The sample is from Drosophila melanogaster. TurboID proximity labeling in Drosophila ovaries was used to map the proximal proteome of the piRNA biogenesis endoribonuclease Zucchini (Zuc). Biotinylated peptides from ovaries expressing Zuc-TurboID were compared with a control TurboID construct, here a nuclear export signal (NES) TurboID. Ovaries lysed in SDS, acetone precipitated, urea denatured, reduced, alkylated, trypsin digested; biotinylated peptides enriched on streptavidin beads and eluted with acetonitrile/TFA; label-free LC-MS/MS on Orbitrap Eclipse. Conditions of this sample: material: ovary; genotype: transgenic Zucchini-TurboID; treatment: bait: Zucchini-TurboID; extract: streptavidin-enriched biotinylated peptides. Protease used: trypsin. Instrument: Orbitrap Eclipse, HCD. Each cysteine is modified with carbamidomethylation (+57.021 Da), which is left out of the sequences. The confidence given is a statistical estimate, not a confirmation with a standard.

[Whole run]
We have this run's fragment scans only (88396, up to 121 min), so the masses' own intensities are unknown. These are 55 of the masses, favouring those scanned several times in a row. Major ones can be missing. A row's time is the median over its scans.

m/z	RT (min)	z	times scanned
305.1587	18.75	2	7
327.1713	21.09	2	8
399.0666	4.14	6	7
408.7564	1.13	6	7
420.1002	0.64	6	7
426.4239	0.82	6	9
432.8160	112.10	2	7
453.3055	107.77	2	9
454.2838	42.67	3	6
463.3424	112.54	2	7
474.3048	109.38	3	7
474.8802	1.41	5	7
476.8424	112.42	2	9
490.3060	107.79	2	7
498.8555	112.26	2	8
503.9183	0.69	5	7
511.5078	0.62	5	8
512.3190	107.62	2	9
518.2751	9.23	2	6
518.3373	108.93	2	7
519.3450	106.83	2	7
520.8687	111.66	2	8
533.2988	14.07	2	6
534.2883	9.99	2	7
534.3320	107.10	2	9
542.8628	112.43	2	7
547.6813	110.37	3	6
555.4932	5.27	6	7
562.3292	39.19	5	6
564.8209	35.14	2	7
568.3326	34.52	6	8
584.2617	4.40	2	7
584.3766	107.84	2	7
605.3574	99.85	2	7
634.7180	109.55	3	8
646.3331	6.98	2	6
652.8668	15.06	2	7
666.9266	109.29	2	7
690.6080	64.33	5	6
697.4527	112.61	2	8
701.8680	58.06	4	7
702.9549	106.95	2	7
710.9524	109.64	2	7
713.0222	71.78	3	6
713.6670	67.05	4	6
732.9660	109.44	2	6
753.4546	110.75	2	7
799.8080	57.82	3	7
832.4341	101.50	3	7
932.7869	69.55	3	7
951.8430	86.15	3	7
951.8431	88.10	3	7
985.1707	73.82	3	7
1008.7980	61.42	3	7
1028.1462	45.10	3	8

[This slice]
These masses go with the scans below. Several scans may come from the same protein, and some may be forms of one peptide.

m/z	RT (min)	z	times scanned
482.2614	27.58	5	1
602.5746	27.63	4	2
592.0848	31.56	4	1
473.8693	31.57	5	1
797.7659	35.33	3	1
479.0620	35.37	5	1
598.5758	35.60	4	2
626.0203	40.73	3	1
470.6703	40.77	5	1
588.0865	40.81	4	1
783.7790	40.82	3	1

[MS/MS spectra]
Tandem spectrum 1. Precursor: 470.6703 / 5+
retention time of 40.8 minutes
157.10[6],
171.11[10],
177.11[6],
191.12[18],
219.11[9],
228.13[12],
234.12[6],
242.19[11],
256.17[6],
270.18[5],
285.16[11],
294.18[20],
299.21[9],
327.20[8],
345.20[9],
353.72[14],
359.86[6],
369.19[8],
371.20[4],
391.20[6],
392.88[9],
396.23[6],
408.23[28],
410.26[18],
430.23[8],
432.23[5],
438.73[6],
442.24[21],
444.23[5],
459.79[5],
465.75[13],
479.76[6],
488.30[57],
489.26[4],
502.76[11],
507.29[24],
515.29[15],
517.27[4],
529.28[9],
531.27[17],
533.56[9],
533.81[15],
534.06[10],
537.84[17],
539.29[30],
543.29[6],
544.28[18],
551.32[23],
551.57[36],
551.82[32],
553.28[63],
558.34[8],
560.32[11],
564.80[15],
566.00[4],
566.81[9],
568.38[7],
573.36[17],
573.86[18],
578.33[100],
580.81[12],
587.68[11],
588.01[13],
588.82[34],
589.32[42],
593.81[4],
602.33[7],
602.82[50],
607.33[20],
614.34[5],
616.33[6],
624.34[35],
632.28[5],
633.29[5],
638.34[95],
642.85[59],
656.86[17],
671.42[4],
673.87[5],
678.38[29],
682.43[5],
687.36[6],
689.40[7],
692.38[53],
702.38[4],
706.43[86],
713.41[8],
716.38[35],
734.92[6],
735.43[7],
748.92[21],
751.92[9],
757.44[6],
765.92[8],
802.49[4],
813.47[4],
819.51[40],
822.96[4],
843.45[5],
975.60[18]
Marked peaks: {"157.10": "internal VG", "171.11": "internal AV", "191.12": "a2", "219.11": "b2", "228.13": "internal AVG", "242.19": "internal IK", "256.17": "internal VGV", "270.18": "internal VAV", "285.16": "internal AVN", "294.18": "y2", "299.21": "internal KAV", "327.20": "internal VAVG", "345.20": "y6-NH3^2", "353.72": "y6^2", "369.19": "b9^3", "371.20": "internal VRD", "391.20": "y3-NH3", "408.23": "y3", "410.26": "y7^2", "432.23": "internal AVNF", "438.73": "b7^2", "442.24": "internal AVRD", "459.79": "y8^2", "488.30": "y9^2", "502.76": "b8^2", "507.29": "y4", "537.84": "y10^2", "544.28": "b9-H2O^2", "553.28": "b9^2", "573.36": "y11^2", "573.86": "y11^2 13C", "578.33": "y5", "587.68": "y16^3", "588.01": "y16^3 13C", "589.32": "b5", "593.81": "b10-H2O^2", "602.82": "b10^2", "638.34": "b11^2", "689.40": "y6-NH3", "706.43": "y6", "716.38": "b13^2", "765.92": "b14^2", "802.49": "y7-NH3", "819.51": "y7", "975.60": "y9"}
Candidate: FAVRDMRQTVAVGVIKAVNFK [confident, 99%]
From: Elongation factor 1-alpha 1 (eEF1alpha1, P08736)

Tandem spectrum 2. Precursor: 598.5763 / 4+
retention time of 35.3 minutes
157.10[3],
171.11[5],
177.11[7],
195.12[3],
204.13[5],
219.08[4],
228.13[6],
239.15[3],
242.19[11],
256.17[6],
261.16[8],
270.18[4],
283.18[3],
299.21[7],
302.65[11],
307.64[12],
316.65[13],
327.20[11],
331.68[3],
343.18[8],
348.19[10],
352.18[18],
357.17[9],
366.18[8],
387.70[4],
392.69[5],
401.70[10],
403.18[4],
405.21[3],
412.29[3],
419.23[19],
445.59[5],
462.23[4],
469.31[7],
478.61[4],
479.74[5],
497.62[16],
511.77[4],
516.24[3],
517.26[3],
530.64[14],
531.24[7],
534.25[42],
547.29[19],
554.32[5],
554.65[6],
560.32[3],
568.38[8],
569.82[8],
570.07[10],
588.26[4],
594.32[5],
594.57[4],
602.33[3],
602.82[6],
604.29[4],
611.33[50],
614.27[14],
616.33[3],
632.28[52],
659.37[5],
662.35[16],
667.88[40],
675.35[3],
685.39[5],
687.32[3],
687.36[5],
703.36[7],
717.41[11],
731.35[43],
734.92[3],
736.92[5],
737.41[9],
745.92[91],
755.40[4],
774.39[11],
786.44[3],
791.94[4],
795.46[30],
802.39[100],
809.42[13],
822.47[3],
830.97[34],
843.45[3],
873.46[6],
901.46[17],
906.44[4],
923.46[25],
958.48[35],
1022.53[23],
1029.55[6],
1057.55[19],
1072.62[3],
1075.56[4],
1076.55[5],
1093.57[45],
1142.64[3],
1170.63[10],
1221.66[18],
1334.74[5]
Marked peaks: {"157.10": "internal VG", "171.11": "internal VA", "204.13": "y2", "219.08": "a2", "228.13": "internal AVG", "242.19": "internal IK", "256.17": "internal VGV", "261.16": "y3", "270.18": "internal VAV", "299.21": "internal KAV", "307.64": "b5-H2O^2", "316.65": "b5^2", "327.20": "internal VAVG", "331.68": "y7^2", "348.19": "y4", "357.17": "b6-H2O^2", "366.18": "b6^2", "392.69": "b7-H2O^2", "401.70": "b7^2", "403.18": "b3", "405.21": "y8^2", "412.29": "internal VIKA", "419.23": "y5", "445.59": "y13^3", "462.23": "y9^2", "478.61": "y14^3", "479.74": "b9^2", "497.62": "y15^3", "511.77": "y10^2", "516.24": "y6-H2O", "517.26": "internal MRQT", "530.64": "y16^3", "531.24": "b4", "534.25": "y6", "547.29": "y11^2", "554.32": "y17^3", "554.65": "y17^3 13C", "569.82": "y22^4", "570.07": "y22^4 13C", "594.32": "parent-NH3^4", "594.57": "parent-NH3^4 13C", "602.33": "y12-H2O^2", "602.82": "y12-NH3^2", "604.29": "a5", "611.33": "y12^2", "614.27": "b5-H2O", "632.28": "b5", "659.37": "y13-NH3^2", "662.35": "y7", "667.88": "y13^2", "685.39": "b13^2", "703.36": "a6", "717.41": "y14^2", "731.35": "b6", "734.92": "b14^2", "736.92": "y15-H2O^2", "737.41": "y15-NH3^2", "745.92": "y15^2", "774.39": "a7", "791.94": "b15^2", "795.46": "y16^2", "802.39": "b7", "809.42": "y8", "822.47": "y17-NH3^2", "830.97": "y17^2", "873.46": "a8", "901.46": "b8", "906.44": "y9-NH3", "923.46": "y9", "958.48": "b9", "1022.53": "y10", "1029.55": "a10", "1057.55": "b10", "1075.56": "y11-H2O", "1076.55": "y11-NH3", "1093.57": "y11", "1142.64": "a11", "1170.63": "b11", "1221.66": "y12", "1334.74": "y13"}
Candidate: DMRQTVAVGVIKAVNFKDASGGK [confident, 99%]
From: Elongation factor 1-alpha 1 (eEF1alpha1, P08736)

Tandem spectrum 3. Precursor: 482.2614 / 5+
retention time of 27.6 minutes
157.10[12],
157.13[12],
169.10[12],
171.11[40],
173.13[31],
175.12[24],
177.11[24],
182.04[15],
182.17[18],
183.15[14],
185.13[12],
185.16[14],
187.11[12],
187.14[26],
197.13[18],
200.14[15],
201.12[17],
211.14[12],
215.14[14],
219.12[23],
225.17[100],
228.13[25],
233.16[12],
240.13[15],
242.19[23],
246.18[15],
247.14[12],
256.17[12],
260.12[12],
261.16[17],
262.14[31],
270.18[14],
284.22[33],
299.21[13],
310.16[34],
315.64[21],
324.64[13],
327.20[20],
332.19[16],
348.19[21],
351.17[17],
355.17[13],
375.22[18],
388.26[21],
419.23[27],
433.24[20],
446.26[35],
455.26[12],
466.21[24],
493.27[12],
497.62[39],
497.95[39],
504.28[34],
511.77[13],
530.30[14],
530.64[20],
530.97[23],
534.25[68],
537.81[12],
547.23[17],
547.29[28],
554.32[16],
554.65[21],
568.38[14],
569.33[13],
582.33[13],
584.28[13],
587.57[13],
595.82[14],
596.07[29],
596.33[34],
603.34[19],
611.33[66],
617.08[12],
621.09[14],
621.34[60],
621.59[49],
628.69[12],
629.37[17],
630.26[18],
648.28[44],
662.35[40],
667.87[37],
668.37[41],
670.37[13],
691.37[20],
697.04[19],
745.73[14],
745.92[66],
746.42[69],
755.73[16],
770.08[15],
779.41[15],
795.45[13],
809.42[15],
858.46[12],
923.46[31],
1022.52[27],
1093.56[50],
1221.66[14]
Against scan 2, this peptide measures about 15.99 Da heavier. Shared peaks include scan 2's y11^2, y12, y12^2, y13^2, y15^2, y15^3, y16^3 and y17^3. Moved by the same mass, divided by the ion's charge: that scan's b4 to 547.23, b5 to 648.28, b5^2 to 324.64.
Marked peaks: {"187.11": "y2-NH3", "228.13": "internal AVG", "256.17": "internal VGV", "261.16": "y3", "270.18": "internal VAV", "299.21": "internal KAV", "315.64": "b5-H2O^2", "324.64": "b5^2", "327.20": "internal VAVG", "348.19": "y4", "355.17": "b3-CH4SO", "419.23": "y5", "497.62": "y15^3", "497.95": "y15^3 13C", "511.77": "y10^2", "530.64": "y16^3", "530.97": "y16^3 13C", "534.25": "y6", "547.23": "b4", "547.29": "y11^2", "554.32": "y17^3", "554.65": "y17^3 13C", "584.28": "b5-CH4SO", "611.33": "y12^2", "630.26": "b5-H2O", "648.28": "b5", "662.35": "y7", "667.87": "y13^2", "668.37": "y13^2 13C", "745.92": "y15^2", "746.42": "y15^2 13C", "809.42": "y8", "923.46": "y9", "1022.52": "y10", "1093.56": "y11", "1221.66": "y12"}
Candidate: DM[Oxidation]RQTVAVGVIKAVNFKDASGGK [confident, 99%]
From: Elongation factor 1-alpha 1 (eEF1alpha1, P08736)

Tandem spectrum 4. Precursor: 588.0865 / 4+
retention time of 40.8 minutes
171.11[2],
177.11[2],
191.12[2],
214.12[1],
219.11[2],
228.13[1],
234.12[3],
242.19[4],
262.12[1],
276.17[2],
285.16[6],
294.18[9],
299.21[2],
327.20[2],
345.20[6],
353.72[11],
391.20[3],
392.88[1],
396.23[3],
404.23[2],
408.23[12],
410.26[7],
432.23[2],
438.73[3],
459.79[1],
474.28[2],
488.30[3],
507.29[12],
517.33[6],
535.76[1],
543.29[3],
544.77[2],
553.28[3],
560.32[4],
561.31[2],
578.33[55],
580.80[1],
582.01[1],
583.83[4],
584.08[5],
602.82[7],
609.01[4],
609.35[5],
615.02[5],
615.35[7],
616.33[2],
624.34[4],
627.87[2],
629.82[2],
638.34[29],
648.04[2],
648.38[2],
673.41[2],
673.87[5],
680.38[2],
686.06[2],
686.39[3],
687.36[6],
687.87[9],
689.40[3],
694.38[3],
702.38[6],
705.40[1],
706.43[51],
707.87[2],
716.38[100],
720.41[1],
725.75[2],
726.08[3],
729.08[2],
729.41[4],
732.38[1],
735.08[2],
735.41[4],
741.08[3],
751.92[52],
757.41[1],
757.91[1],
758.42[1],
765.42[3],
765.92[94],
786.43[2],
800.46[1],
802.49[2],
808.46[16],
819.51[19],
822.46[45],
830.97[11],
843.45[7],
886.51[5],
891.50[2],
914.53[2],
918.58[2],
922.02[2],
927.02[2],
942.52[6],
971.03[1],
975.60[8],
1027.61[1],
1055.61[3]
Same neutral mass as scan 1, at another charge and at about the same time. Shared peaks include that scan's y5, y6, y6^2, y7, y7^2, y8^2, y9 and y9^2.
Marked peaks: {"171.11": "internal AV", "191.12": "a2", "214.12": "internal VN", "219.11": "b2", "228.13": "internal AVG", "234.12": "internal NF-CO", "242.19": "internal IK", "262.12": "internal NF", "276.17": "y2-H2O", "285.16": "internal AVN", "294.18": "y2", "299.21": "internal KAV", "327.20": "internal VAVG", "345.20": "y6-NH3^2", "353.72": "y6^2", "391.20": "y3-NH3", "408.23": "y3", "410.26": "y7^2", "432.23": "internal AVNF", "438.73": "b7^2", "459.79": "y8^2", "474.28": "b4", "488.30": "y9^2", "507.29": "y4", "544.77": "b9-NH3^2", "553.28": "b9^2", "561.31": "y5-NH3", "578.33": "y5", "583.83": "parent-NH3^4", "584.08": "parent-NH3^4 13C", "602.82": "b10^2", "615.02": "b17^3", "615.35": "b17^3 13C", "629.82": "b11-NH3^2", "638.34": "b11^2", "648.04": "b18^3", "648.38": "b18^3 13C", "686.06": "b19^3", "686.39": "b19^3 13C", "687.87": "b12^2", "689.40": "y6-NH3", "706.43": "y6", "707.87": "b13-NH3^2", "716.38": "b13^2", "735.08": "b20^3", "735.41": "b20^3 13C", "757.41": "b14-NH3^2", "757.91": "b14-NH3^2 13C", "765.92": "b14^2", "802.49": "y7-NH3", "819.51": "y7", "822.46": "b15^2", "886.51": "b16^2", "918.58": "y8", "922.02": "b17^2", "975.60": "y9"}
Candidate: FAVRDMRQTVAVGVIKAVNFK [confident, 99%]
From: Elongation factor 1-alpha 1 (eEF1alpha1, P08736)

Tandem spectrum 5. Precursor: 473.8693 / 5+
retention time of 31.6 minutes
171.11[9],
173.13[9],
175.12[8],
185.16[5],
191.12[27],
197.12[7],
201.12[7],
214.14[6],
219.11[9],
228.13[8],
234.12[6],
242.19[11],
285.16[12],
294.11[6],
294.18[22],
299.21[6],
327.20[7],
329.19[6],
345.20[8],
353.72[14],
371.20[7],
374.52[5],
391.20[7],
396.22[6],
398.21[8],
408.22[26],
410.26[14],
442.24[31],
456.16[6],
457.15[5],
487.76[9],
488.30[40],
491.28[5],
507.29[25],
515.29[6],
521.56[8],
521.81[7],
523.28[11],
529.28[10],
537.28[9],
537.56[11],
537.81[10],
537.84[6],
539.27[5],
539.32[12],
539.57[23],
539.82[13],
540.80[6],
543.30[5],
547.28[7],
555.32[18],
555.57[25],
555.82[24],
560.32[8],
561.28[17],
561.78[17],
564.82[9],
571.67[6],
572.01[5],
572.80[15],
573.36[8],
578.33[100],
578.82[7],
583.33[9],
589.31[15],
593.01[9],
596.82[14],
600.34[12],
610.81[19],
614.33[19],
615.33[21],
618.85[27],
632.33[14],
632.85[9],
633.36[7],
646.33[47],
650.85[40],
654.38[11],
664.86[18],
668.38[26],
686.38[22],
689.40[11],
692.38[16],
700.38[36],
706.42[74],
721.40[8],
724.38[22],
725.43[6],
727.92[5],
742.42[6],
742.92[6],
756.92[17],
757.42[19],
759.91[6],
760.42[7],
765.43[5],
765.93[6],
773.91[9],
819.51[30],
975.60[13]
Compared with scan 4, this peptide measures about 15.99 Da heavier. Recurring here: that scan's y4, y5, y6, y6^2, y7, y7^2, y9 and y9^2. Moved by the same mass, divided by the ion's charge: that scan's b9^2 to 561.28, b10^2 to 610.81, b11^2 to 646.33, b13^2 to 724.38, b14^2 to 773.91.
Marked peaks: {"171.11": "internal AV", "173.13": "internal TV-CO", "191.12": "a2", "201.12": "internal TV", "219.11": "b2", "228.13": "internal AVG", "242.19": "internal IK", "285.16": "internal AVN", "294.18": "y2", "299.21": "internal KAV", "327.20": "internal VAVG", "345.20": "y6-NH3^2", "353.72": "y6^2", "371.20": "internal VRD", "374.52": "b9^3", "391.20": "y3-NH3", "408.22": "y3", "410.26": "y7^2", "442.24": "internal AVRD", "488.30": "y9^2", "507.29": "y4", "537.84": "y10^2", "561.28": "b9^2", "561.78": "b9^2 13C", "573.36": "y11^2", "578.33": "y5", "589.31": "b5", "593.01": "y16^3", "610.81": "b10^2", "646.33": "b11^2", "689.40": "y6-NH3", "706.42": "y6", "724.38": "b13^2", "773.91": "b14^2", "819.51": "y7", "975.60": "y9"}
Candidate: FAVRDM[Oxidation]RQTVAVGVIKAVNFK [confident, 99%]
From: Elongation factor 1-alpha 1 (eEF1alpha1, P08736)

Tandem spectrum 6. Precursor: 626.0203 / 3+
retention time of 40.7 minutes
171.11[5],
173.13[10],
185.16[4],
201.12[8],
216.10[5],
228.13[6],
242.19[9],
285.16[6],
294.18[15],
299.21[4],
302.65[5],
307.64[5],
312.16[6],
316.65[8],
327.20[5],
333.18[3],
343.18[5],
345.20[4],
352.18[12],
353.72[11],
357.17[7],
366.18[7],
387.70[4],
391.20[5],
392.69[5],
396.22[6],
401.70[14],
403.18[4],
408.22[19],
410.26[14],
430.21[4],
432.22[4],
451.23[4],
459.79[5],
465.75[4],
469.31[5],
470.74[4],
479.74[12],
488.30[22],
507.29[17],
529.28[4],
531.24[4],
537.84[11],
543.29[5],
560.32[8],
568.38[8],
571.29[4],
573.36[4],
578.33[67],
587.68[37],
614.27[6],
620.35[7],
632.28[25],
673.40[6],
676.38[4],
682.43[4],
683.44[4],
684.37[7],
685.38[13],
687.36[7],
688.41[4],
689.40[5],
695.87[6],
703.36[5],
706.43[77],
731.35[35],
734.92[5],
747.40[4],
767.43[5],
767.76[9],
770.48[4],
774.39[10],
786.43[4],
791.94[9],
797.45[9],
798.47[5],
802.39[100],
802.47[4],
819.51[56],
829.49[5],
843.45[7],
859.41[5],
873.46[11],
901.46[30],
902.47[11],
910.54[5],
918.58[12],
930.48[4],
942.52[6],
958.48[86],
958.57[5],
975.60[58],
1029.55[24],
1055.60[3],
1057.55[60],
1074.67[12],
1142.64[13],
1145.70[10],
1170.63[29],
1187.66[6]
Relative to scan 1, this peptide measures about 473.28 Da lighter. Shared peaks include that scan's y7, y7^2, y8^2, y9, y9^2, y10^2, y11^2 and y16^3. Moved by the same mass, divided by the ion's charge: scan 1's b9^2 to 316.65 (b5^2 here), b10^2 to 366.18 (b6^2 here), b11^2 to 401.70 (b7^2 here), b13^2 to 479.74 (b9^2 here), b14^2 to 529.28 (b10^2 here).
Marked peaks: {"171.11": "internal VA", "173.13": "internal TV-CO", "201.12": "internal TV", "228.13": "internal AVG", "242.19": "internal IK", "285.16": "internal AVN", "294.18": "y2", "299.21": "internal KAV", "307.64": "b5-H2O^2", "316.65": "b5^2", "327.20": "internal VAVG", "345.20": "y6-NH3^2", "353.72": "y6^2", "357.17": "b6-H2O^2", "366.18": "b6^2", "391.20": "y3-NH3", "392.69": "b7-H2O^2", "401.70": "b7^2", "403.18": "b3", "408.22": "y3", "410.26": "y7^2", "432.22": "internal AVNF", "451.23": "b8^2", "459.79": "y8^2", "470.74": "b9-H2O^2", "479.74": "b9^2", "488.30": "y9^2", "507.29": "y4", "529.28": "b10^2", "531.24": "b4", "537.84": "y10^2", "573.36": "y11^2", "578.33": "y5", "587.68": "y16^3", "614.27": "b5-H2O", "620.35": "parent-NH3^3", "632.28": "b5", "676.38": "b13-H2O^2", "685.38": "b13^2", "689.40": "y6-NH3", "703.36": "a6", "706.43": "y6", "731.35": "b6", "734.92": "b14^2", "774.39": "a7", "791.94": "b15^2", "802.39": "b7", "819.51": "y7", "873.46": "a8", "901.46": "b8", "918.58": "y8", "930.48": "a9", "958.48": "b9", "958.57": "y9-NH3", "975.60": "y9", "1029.55": "a10", "1057.55": "b10", "1074.67": "y10", "1142.64": "a11", "1145.70": "y11", "1170.63": "b11"}
Candidate: DMRQTVAVGVIKAVNFK [confident, 99%]
From: Elongation factor 1-alpha 1 (eEF1alpha1, P08736)

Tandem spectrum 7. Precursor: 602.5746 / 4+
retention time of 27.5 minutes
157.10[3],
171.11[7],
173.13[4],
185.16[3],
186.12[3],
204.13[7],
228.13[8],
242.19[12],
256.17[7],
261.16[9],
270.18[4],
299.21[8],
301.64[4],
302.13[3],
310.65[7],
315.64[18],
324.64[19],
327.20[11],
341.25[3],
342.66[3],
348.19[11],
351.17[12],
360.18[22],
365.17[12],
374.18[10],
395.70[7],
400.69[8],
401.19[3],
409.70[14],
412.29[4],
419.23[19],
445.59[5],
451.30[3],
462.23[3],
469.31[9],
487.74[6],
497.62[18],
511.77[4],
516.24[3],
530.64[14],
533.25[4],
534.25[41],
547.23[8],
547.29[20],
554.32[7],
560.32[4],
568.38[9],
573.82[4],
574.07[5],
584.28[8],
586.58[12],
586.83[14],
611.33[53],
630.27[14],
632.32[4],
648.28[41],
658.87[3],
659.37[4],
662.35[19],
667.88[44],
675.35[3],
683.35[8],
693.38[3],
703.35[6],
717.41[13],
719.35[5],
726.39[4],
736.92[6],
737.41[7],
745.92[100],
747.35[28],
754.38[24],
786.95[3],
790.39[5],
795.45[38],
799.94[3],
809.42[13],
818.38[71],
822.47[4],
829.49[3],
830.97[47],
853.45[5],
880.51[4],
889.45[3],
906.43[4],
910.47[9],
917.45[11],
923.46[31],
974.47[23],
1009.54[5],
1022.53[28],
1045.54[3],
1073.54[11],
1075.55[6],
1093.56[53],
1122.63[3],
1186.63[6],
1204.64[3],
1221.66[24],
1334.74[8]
The same neutral mass as scan 3, in a different charge state and at about the same time. The peaks in common include scan 3's y11^2, y12, y12^2, y13^2, y15^2, y15^3, y16^3 and y17^3.
Marked peaks: {"157.10": "internal VG", "171.11": "internal VA", "186.12": "y2-H2O", "204.13": "y2", "228.13": "internal AVG", "242.19": "internal IK", "256.17": "internal VGV", "261.16": "y3", "270.18": "internal VAV", "299.21": "internal KAV", "315.64": "b5-H2O^2", "324.64": "b5^2", "327.20": "internal VAVG", "341.25": "internal VIK", "348.19": "y4", "365.17": "b6-H2O^2", "374.18": "b6^2", "400.69": "b7-H2O^2", "409.70": "b7^2", "412.29": "internal VIKA", "419.23": "y5", "445.59": "y13^3", "462.23": "y9^2", "487.74": "b9^2", "497.62": "y15^3", "511.77": "y10^2", "516.24": "y6-H2O", "530.64": "y16^3", "533.25": "internal M[Oxidation]RQT", "534.25": "y6", "547.23": "b4", "547.29": "y11^2", "554.32": "y17^3", "573.82": "y22^4", "574.07": "y22^4 13C", "584.28": "b5-CH4SO", "586.58": "parent-CH4SO^4", "586.83": "parent-CH4SO^4 13C", "611.33": "y12^2", "630.27": "b5-H2O", "648.28": "b5", "658.87": "y13-H2O^2", "659.37": "y13-NH3^2", "662.35": "y7", "667.88": "y13^2", "683.35": "b6-CH4SO", "693.38": "b13^2", "717.41": "y14^2", "719.35": "a6", "736.92": "y15-H2O^2", "737.41": "y15-NH3^2", "745.92": "y15^2", "747.35": "b6", "754.38": "b7-CH4SO", "786.95": "y16-NH3^2", "790.39": "a7", "795.45": "y16^2", "799.94": "b15^2", "809.42": "y8", "818.38": "b7", "822.47": "y17-NH3^2", "830.97": "y17^2", "853.45": "b8-CH4SO", "880.51": "y18^2", "889.45": "a8", "906.43": "y9-NH3", "910.47": "b9-CH4SO", "917.45": "b8", "923.46": "y9", "974.47": "b9", "1009.54": "b10-CH4SO", "1022.53": "y10", "1045.54": "a10", "1073.54": "b10", "1075.55": "y11-H2O", "1093.56": "y11", "1122.63": "b11-CH4SO", "1186.63": "b11", "1204.64": "y12-NH3", "1221.66": "y12", "1334.74": "y13"}
Candidate: DM[Oxidation]RQTVAVGVIKAVNFKDASGGK [confident, 99%]
From: Elongation factor 1-alpha 1 (eEF1alpha1, P08736)

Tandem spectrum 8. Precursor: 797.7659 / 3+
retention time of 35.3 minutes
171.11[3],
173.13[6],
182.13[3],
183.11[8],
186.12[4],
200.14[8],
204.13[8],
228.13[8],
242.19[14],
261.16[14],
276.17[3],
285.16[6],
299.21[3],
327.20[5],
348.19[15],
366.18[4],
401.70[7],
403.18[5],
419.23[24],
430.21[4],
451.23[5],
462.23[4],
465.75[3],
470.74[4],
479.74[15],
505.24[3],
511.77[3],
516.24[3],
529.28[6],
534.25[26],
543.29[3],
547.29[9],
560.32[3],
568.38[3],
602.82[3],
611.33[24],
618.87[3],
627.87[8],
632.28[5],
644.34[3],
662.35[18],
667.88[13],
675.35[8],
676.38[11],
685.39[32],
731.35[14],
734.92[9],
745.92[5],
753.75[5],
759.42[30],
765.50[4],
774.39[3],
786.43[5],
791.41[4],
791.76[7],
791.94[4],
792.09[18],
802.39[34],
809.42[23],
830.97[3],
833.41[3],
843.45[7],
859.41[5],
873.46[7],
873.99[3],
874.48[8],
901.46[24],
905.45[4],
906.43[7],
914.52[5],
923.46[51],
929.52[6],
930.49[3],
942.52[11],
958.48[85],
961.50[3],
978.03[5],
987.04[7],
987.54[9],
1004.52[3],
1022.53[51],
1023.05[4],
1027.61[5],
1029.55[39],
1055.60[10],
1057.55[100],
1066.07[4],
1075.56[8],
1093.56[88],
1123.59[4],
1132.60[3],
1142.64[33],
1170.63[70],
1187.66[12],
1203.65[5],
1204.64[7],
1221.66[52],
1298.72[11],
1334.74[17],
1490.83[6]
Same neutral mass as scan 2, at another charge and at about the same time. The peaks in common include that scan's y11, y11^2, y12, y12^2, y13, y13^2, y15^2 and y17^2.
Marked peaks: {"171.11": "internal VA", "186.12": "y2-H2O", "200.14": "internal KA", "204.13": "y2", "228.13": "internal AVG", "242.19": "internal IK", "261.16": "y3", "276.17": "internal FK", "285.16": "internal AVN", "299.21": "internal KAV", "327.20": "internal VAVG", "348.19": "y4", "366.18": "b6^2", "401.70": "b7^2", "403.18": "b3", "419.23": "y5", "451.23": "b8^2", "462.23": "y9^2", "470.74": "b9-H2O^2", "479.74": "b9^2", "505.24": "internal NFKD", "511.77": "y10^2", "516.24": "y6-H2O", "529.28": "b10^2", "534.25": "y6", "547.29": "y11^2", "602.82": "y12-NH3^2", "611.33": "y12^2", "632.28": "b5", "644.34": "y7-H2O", "662.35": "y7", "667.88": "y13^2", "676.38": "b13-H2O^2", "685.39": "b13^2", "731.35": "b6", "734.92": "b14^2", "745.92": "y15^2", "759.42": "y22^3", "774.39": "a7", "791.41": "y8-H2O", "791.76": "parent-H2O^3", "791.94": "b15^2", "792.09": "parent-NH3^3", "802.39": "b7", "809.42": "y8", "830.97": "y17^2", "873.46": "a8", "901.46": "b8", "905.45": "y9-H2O", "906.43": "y9-NH3", "923.46": "y9", "929.52": "b17^2", "958.48": "b9", "978.03": "b18-H2O^2", "987.04": "b18^2", "987.54": "b18^2 13C", "1004.52": "y10-H2O", "1022.53": "y10", "1029.55": "a10", "1057.55": "b10", "1066.07": "b20^2", "1075.56": "y11-H2O", "1093.56": "y11", "1142.64": "a11", "1170.63": "b11", "1203.65": "y12-H2O", "1204.64": "y12-NH3", "1221.66": "y12", "1298.72": "b12", "1334.74": "y13", "1490.83": "y15"}
Candidate: DMRQTVAVGVIKAVNFKDASGGK [confident, 99%]
From: Elongation factor 1-alpha 1 (eEF1alpha1, P08736)

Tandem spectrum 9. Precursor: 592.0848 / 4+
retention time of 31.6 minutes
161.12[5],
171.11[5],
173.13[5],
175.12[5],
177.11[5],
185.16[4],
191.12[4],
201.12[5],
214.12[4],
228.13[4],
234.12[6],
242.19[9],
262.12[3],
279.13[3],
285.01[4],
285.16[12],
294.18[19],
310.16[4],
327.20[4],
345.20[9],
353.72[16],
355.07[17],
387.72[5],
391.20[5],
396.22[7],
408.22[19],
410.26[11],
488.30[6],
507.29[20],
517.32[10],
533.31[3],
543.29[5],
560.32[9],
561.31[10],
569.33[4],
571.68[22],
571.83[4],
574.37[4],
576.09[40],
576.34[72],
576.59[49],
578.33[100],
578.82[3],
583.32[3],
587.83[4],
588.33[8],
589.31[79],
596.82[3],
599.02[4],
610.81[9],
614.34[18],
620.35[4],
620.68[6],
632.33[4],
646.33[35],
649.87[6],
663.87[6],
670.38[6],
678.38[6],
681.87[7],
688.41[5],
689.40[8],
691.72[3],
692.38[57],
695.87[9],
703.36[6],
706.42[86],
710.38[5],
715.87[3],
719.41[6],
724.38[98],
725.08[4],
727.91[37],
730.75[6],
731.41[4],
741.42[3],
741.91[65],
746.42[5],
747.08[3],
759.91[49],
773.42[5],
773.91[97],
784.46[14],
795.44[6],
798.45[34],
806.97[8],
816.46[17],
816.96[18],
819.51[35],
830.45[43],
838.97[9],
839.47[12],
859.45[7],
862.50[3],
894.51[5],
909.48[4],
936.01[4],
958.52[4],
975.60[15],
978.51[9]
Same neutral mass as scan 5, at another charge and at about the same time. Recurring here: that scan's y4, y5, y6, y6^2, y7, y7^2, y9 and y9^2.
Marked peaks: {"171.11": "internal AV", "173.13": "internal TV-CO", "191.12": "a2", "201.12": "internal TV", "214.12": "internal VN", "228.13": "internal AVG", "234.12": "internal NF-CO", "242.19": "internal IK", "262.12": "internal NF", "285.16": "internal AVN", "294.18": "y2", "327.20": "internal VAVG", "345.20": "y6-NH3^2", "353.72": "y6^2", "391.20": "y3-NH3", "408.22": "y3", "410.26": "y7^2", "488.30": "y9^2", "507.29": "y4", "561.31": "a5", "576.09": "parent-CH4SO^4", "576.34": "parent-CH4SO^4 13C", "576.59": "parent-CH4SO^4 13C2", "578.33": "y5", "587.83": "parent-NH3^4", "589.31": "b5", "610.81": "b10^2", "620.35": "b17^3", "620.68": "b17^3 13C", "646.33": "b11^2", "689.40": "y6-NH3", "695.87": "b12^2", "706.42": "y6", "715.87": "b13-NH3^2", "724.38": "b13^2", "773.91": "b14^2", "819.51": "y7", "830.45": "b15^2", "894.51": "b16^2", "975.60": "y9"}
Candidate: FAVRDM[Oxidation]RQTVAVGVIKAVNFK [confident, 99%]
From: Elongation factor 1-alpha 1 (eEF1alpha1, P08736)

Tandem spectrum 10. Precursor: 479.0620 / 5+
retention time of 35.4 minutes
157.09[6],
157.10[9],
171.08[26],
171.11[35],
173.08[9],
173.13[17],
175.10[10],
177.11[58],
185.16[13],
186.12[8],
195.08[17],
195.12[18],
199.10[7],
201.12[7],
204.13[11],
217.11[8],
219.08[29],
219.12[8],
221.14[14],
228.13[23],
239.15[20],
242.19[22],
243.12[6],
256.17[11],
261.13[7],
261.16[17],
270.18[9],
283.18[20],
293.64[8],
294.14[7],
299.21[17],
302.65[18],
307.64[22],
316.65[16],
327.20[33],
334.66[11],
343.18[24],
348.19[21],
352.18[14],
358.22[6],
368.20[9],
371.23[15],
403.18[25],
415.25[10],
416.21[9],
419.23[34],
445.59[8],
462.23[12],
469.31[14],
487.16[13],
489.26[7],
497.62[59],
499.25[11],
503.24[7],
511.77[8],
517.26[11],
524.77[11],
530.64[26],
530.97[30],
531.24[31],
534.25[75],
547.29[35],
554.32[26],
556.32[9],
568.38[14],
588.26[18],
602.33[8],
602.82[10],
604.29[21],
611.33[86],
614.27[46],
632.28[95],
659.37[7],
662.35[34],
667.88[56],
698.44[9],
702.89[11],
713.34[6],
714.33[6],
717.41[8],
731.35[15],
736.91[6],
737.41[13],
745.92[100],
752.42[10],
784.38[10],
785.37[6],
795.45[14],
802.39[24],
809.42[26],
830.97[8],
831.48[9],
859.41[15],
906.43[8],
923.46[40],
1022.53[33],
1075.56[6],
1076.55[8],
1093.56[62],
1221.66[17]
The same neutral mass as scan 8, in a different charge state and at about the same time. Shared peaks include scan 8's y10^2, y11, y11^2, y12, y12^2, y13^2, y15^2 and y17^2.
Marked peaks: {"157.10": "internal VG", "171.11": "internal VA", "173.13": "internal TV-CO", "186.12": "y2-H2O", "201.12": "internal TV", "204.13": "y2", "219.08": "a2", "228.13": "internal AVG", "242.19": "internal IK", "256.17": "internal VGV", "261.16": "y3", "270.18": "internal VAV", "299.21": "internal KAV", "307.64": "b5-H2O^2", "316.65": "b5^2", "327.20": "internal VAVG", "348.19": "y4", "371.23": "internal TVAV", "403.18": "b3", "416.21": "internal MRQ", "419.23": "y5", "445.59": "y13^3", "462.23": "y9^2", "497.62": "y15^3", "503.24": "a4", "511.77": "y10^2", "517.26": "internal MRQT", "530.64": "y16^3", "530.97": "y16^3 13C", "531.24": "b4", "534.25": "y6", "547.29": "y11^2", "554.32": "y17^3", "602.33": "y12-H2O^2", "602.82": "y12-NH3^2", "604.29": "a5", "611.33": "y12^2", "614.27": "b5-H2O", "632.28": "b5", "659.37": "y13-NH3^2", "662.35": "y7", "667.88": "y13^2", "713.34": "b6-H2O", "714.33": "b6-NH3", "717.41": "y14^2", "731.35": "b6", "736.91": "y15-H2O^2", "737.41": "y15-NH3^2", "745.92": "y15^2", "784.38": "b7-H2O", "785.37": "b7-NH3", "795.45": "y16^2", "802.39": "b7", "809.42": "y8", "830.97": "y17^2", "831.48": "y17^2 13C", "906.43": "y9-NH3", "923.46": "y9", "1022.53": "y10", "1075.56": "y11-H2O", "1076.55": "y11-NH3", "1093.56": "y11", "1221.66": "y12"}
Candidate: DMRQTVAVGVIKAVNFKDASGGK [confident, 99%]
From: Elongation factor 1-alpha 1 (eEF1alpha1, P08736)

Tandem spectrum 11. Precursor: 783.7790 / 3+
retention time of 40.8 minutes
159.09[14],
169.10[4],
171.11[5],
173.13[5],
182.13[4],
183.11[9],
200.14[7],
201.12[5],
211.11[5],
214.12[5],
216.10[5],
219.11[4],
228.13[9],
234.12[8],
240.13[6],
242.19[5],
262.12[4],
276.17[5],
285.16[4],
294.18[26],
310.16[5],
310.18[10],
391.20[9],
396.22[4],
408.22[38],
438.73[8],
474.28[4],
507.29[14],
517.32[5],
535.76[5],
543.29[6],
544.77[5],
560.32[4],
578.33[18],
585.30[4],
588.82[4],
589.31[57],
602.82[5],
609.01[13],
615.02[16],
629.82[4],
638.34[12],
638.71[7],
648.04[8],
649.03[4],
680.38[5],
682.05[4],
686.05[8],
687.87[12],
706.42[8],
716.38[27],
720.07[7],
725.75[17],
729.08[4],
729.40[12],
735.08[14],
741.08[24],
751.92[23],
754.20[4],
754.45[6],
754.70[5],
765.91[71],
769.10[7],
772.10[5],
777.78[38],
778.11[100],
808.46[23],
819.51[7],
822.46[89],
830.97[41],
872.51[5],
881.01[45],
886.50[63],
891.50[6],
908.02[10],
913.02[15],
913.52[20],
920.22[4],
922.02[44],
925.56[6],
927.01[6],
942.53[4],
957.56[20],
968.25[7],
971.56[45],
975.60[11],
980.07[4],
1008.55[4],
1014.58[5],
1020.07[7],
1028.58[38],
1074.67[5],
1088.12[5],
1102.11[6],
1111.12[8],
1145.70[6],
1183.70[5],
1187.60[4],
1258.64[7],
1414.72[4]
The same neutral mass as scan 1, in a different charge state and at about the same time. Shared peaks include scan 1's b14^2, y2, y3, y4, y5, y6, y7 and y9.
Marked peaks: {"171.11": "internal AV", "173.13": "internal TV-CO", "183.11": "internal TV-H2O", "200.14": "internal KA", "201.12": "internal TV", "214.12": "internal VN", "219.11": "b2", "228.13": "internal AVG", "234.12": "internal NF-CO", "242.19": "internal IK", "262.12": "internal NF", "276.17": "y2-H2O", "285.16": "internal AVN", "294.18": "y2", "391.20": "y3-NH3", "408.22": "y3", "438.73": "b7^2", "474.28": "b4", "507.29": "y4", "544.77": "b9-NH3^2", "578.33": "y5", "589.31": "b5", "602.82": "b10^2", "629.82": "b11-NH3^2", "638.34": "b11^2", "687.87": "b12^2", "706.42": "y6", "716.38": "b13^2", "765.91": "b14^2", "777.78": "parent-H2O^3", "778.11": "parent-NH3^3", "819.51": "y7", "822.46": "b15^2", "872.51": "y16-NH3^2", "881.01": "y16^2", "886.50": "b16^2", "913.02": "b17-H2O^2", "913.52": "b17-NH3^2", "922.02": "b17^2", "971.56": "b18^2", "975.60": "y9", "1020.07": "b19-NH3^2", "1028.58": "b19^2", "1074.67": "y10", "1102.11": "b20^2", "1145.70": "y11", "1187.60": "b10-NH3", "1258.64": "b11-NH3", "1414.72": "b13-NH3"}
Candidate: FAVRDMRQTVAVGVIKAVNFK [confident, 99%]
From: Elongation factor 1-alpha 1 (eEF1alpha1, P08736)

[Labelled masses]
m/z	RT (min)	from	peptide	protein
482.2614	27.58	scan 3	DM[Oxidation]RQTVAVGVIKAVNFKDASGGK	eEF1alpha1
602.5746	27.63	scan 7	DM[Oxidation]RQTVAVGVIKAVNFKDASGGK	eEF1alpha1
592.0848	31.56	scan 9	FAVRDM[Oxidation]RQTVAVGVIKAVNFK	eEF1alpha1
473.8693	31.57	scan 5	FAVRDM[Oxidation]RQTVAVGVIKAVNFK	eEF1alpha1
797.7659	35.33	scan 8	DMRQTVAVGVIKAVNFKDASGGK	eEF1alpha1
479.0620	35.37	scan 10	DMRQTVAVGVIKAVNFKDASGGK	eEF1alpha1
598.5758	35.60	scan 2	DMRQTVAVGVIKAVNFKDASGGK	eEF1alpha1
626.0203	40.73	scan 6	DMRQTVAVGVIKAVNFK	eEF1alpha1
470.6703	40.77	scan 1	FAVRDMRQTVAVGVIKAVNFK	eEF1alpha1
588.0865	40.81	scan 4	FAVRDMRQTVAVGVIKAVNFK	eEF1alpha1
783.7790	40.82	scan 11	FAVRDMRQTVAVGVIKAVNFK	eEF1alpha1

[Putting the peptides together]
- Scans 1, 2, 3, 4, 5, 6, 7, 8, 9, 10 and 11: 3 peptides of Elongation factor 1-alpha 1 (eEF1alpha1, P08736). These scans cover residues 424-450 of its 463 residues.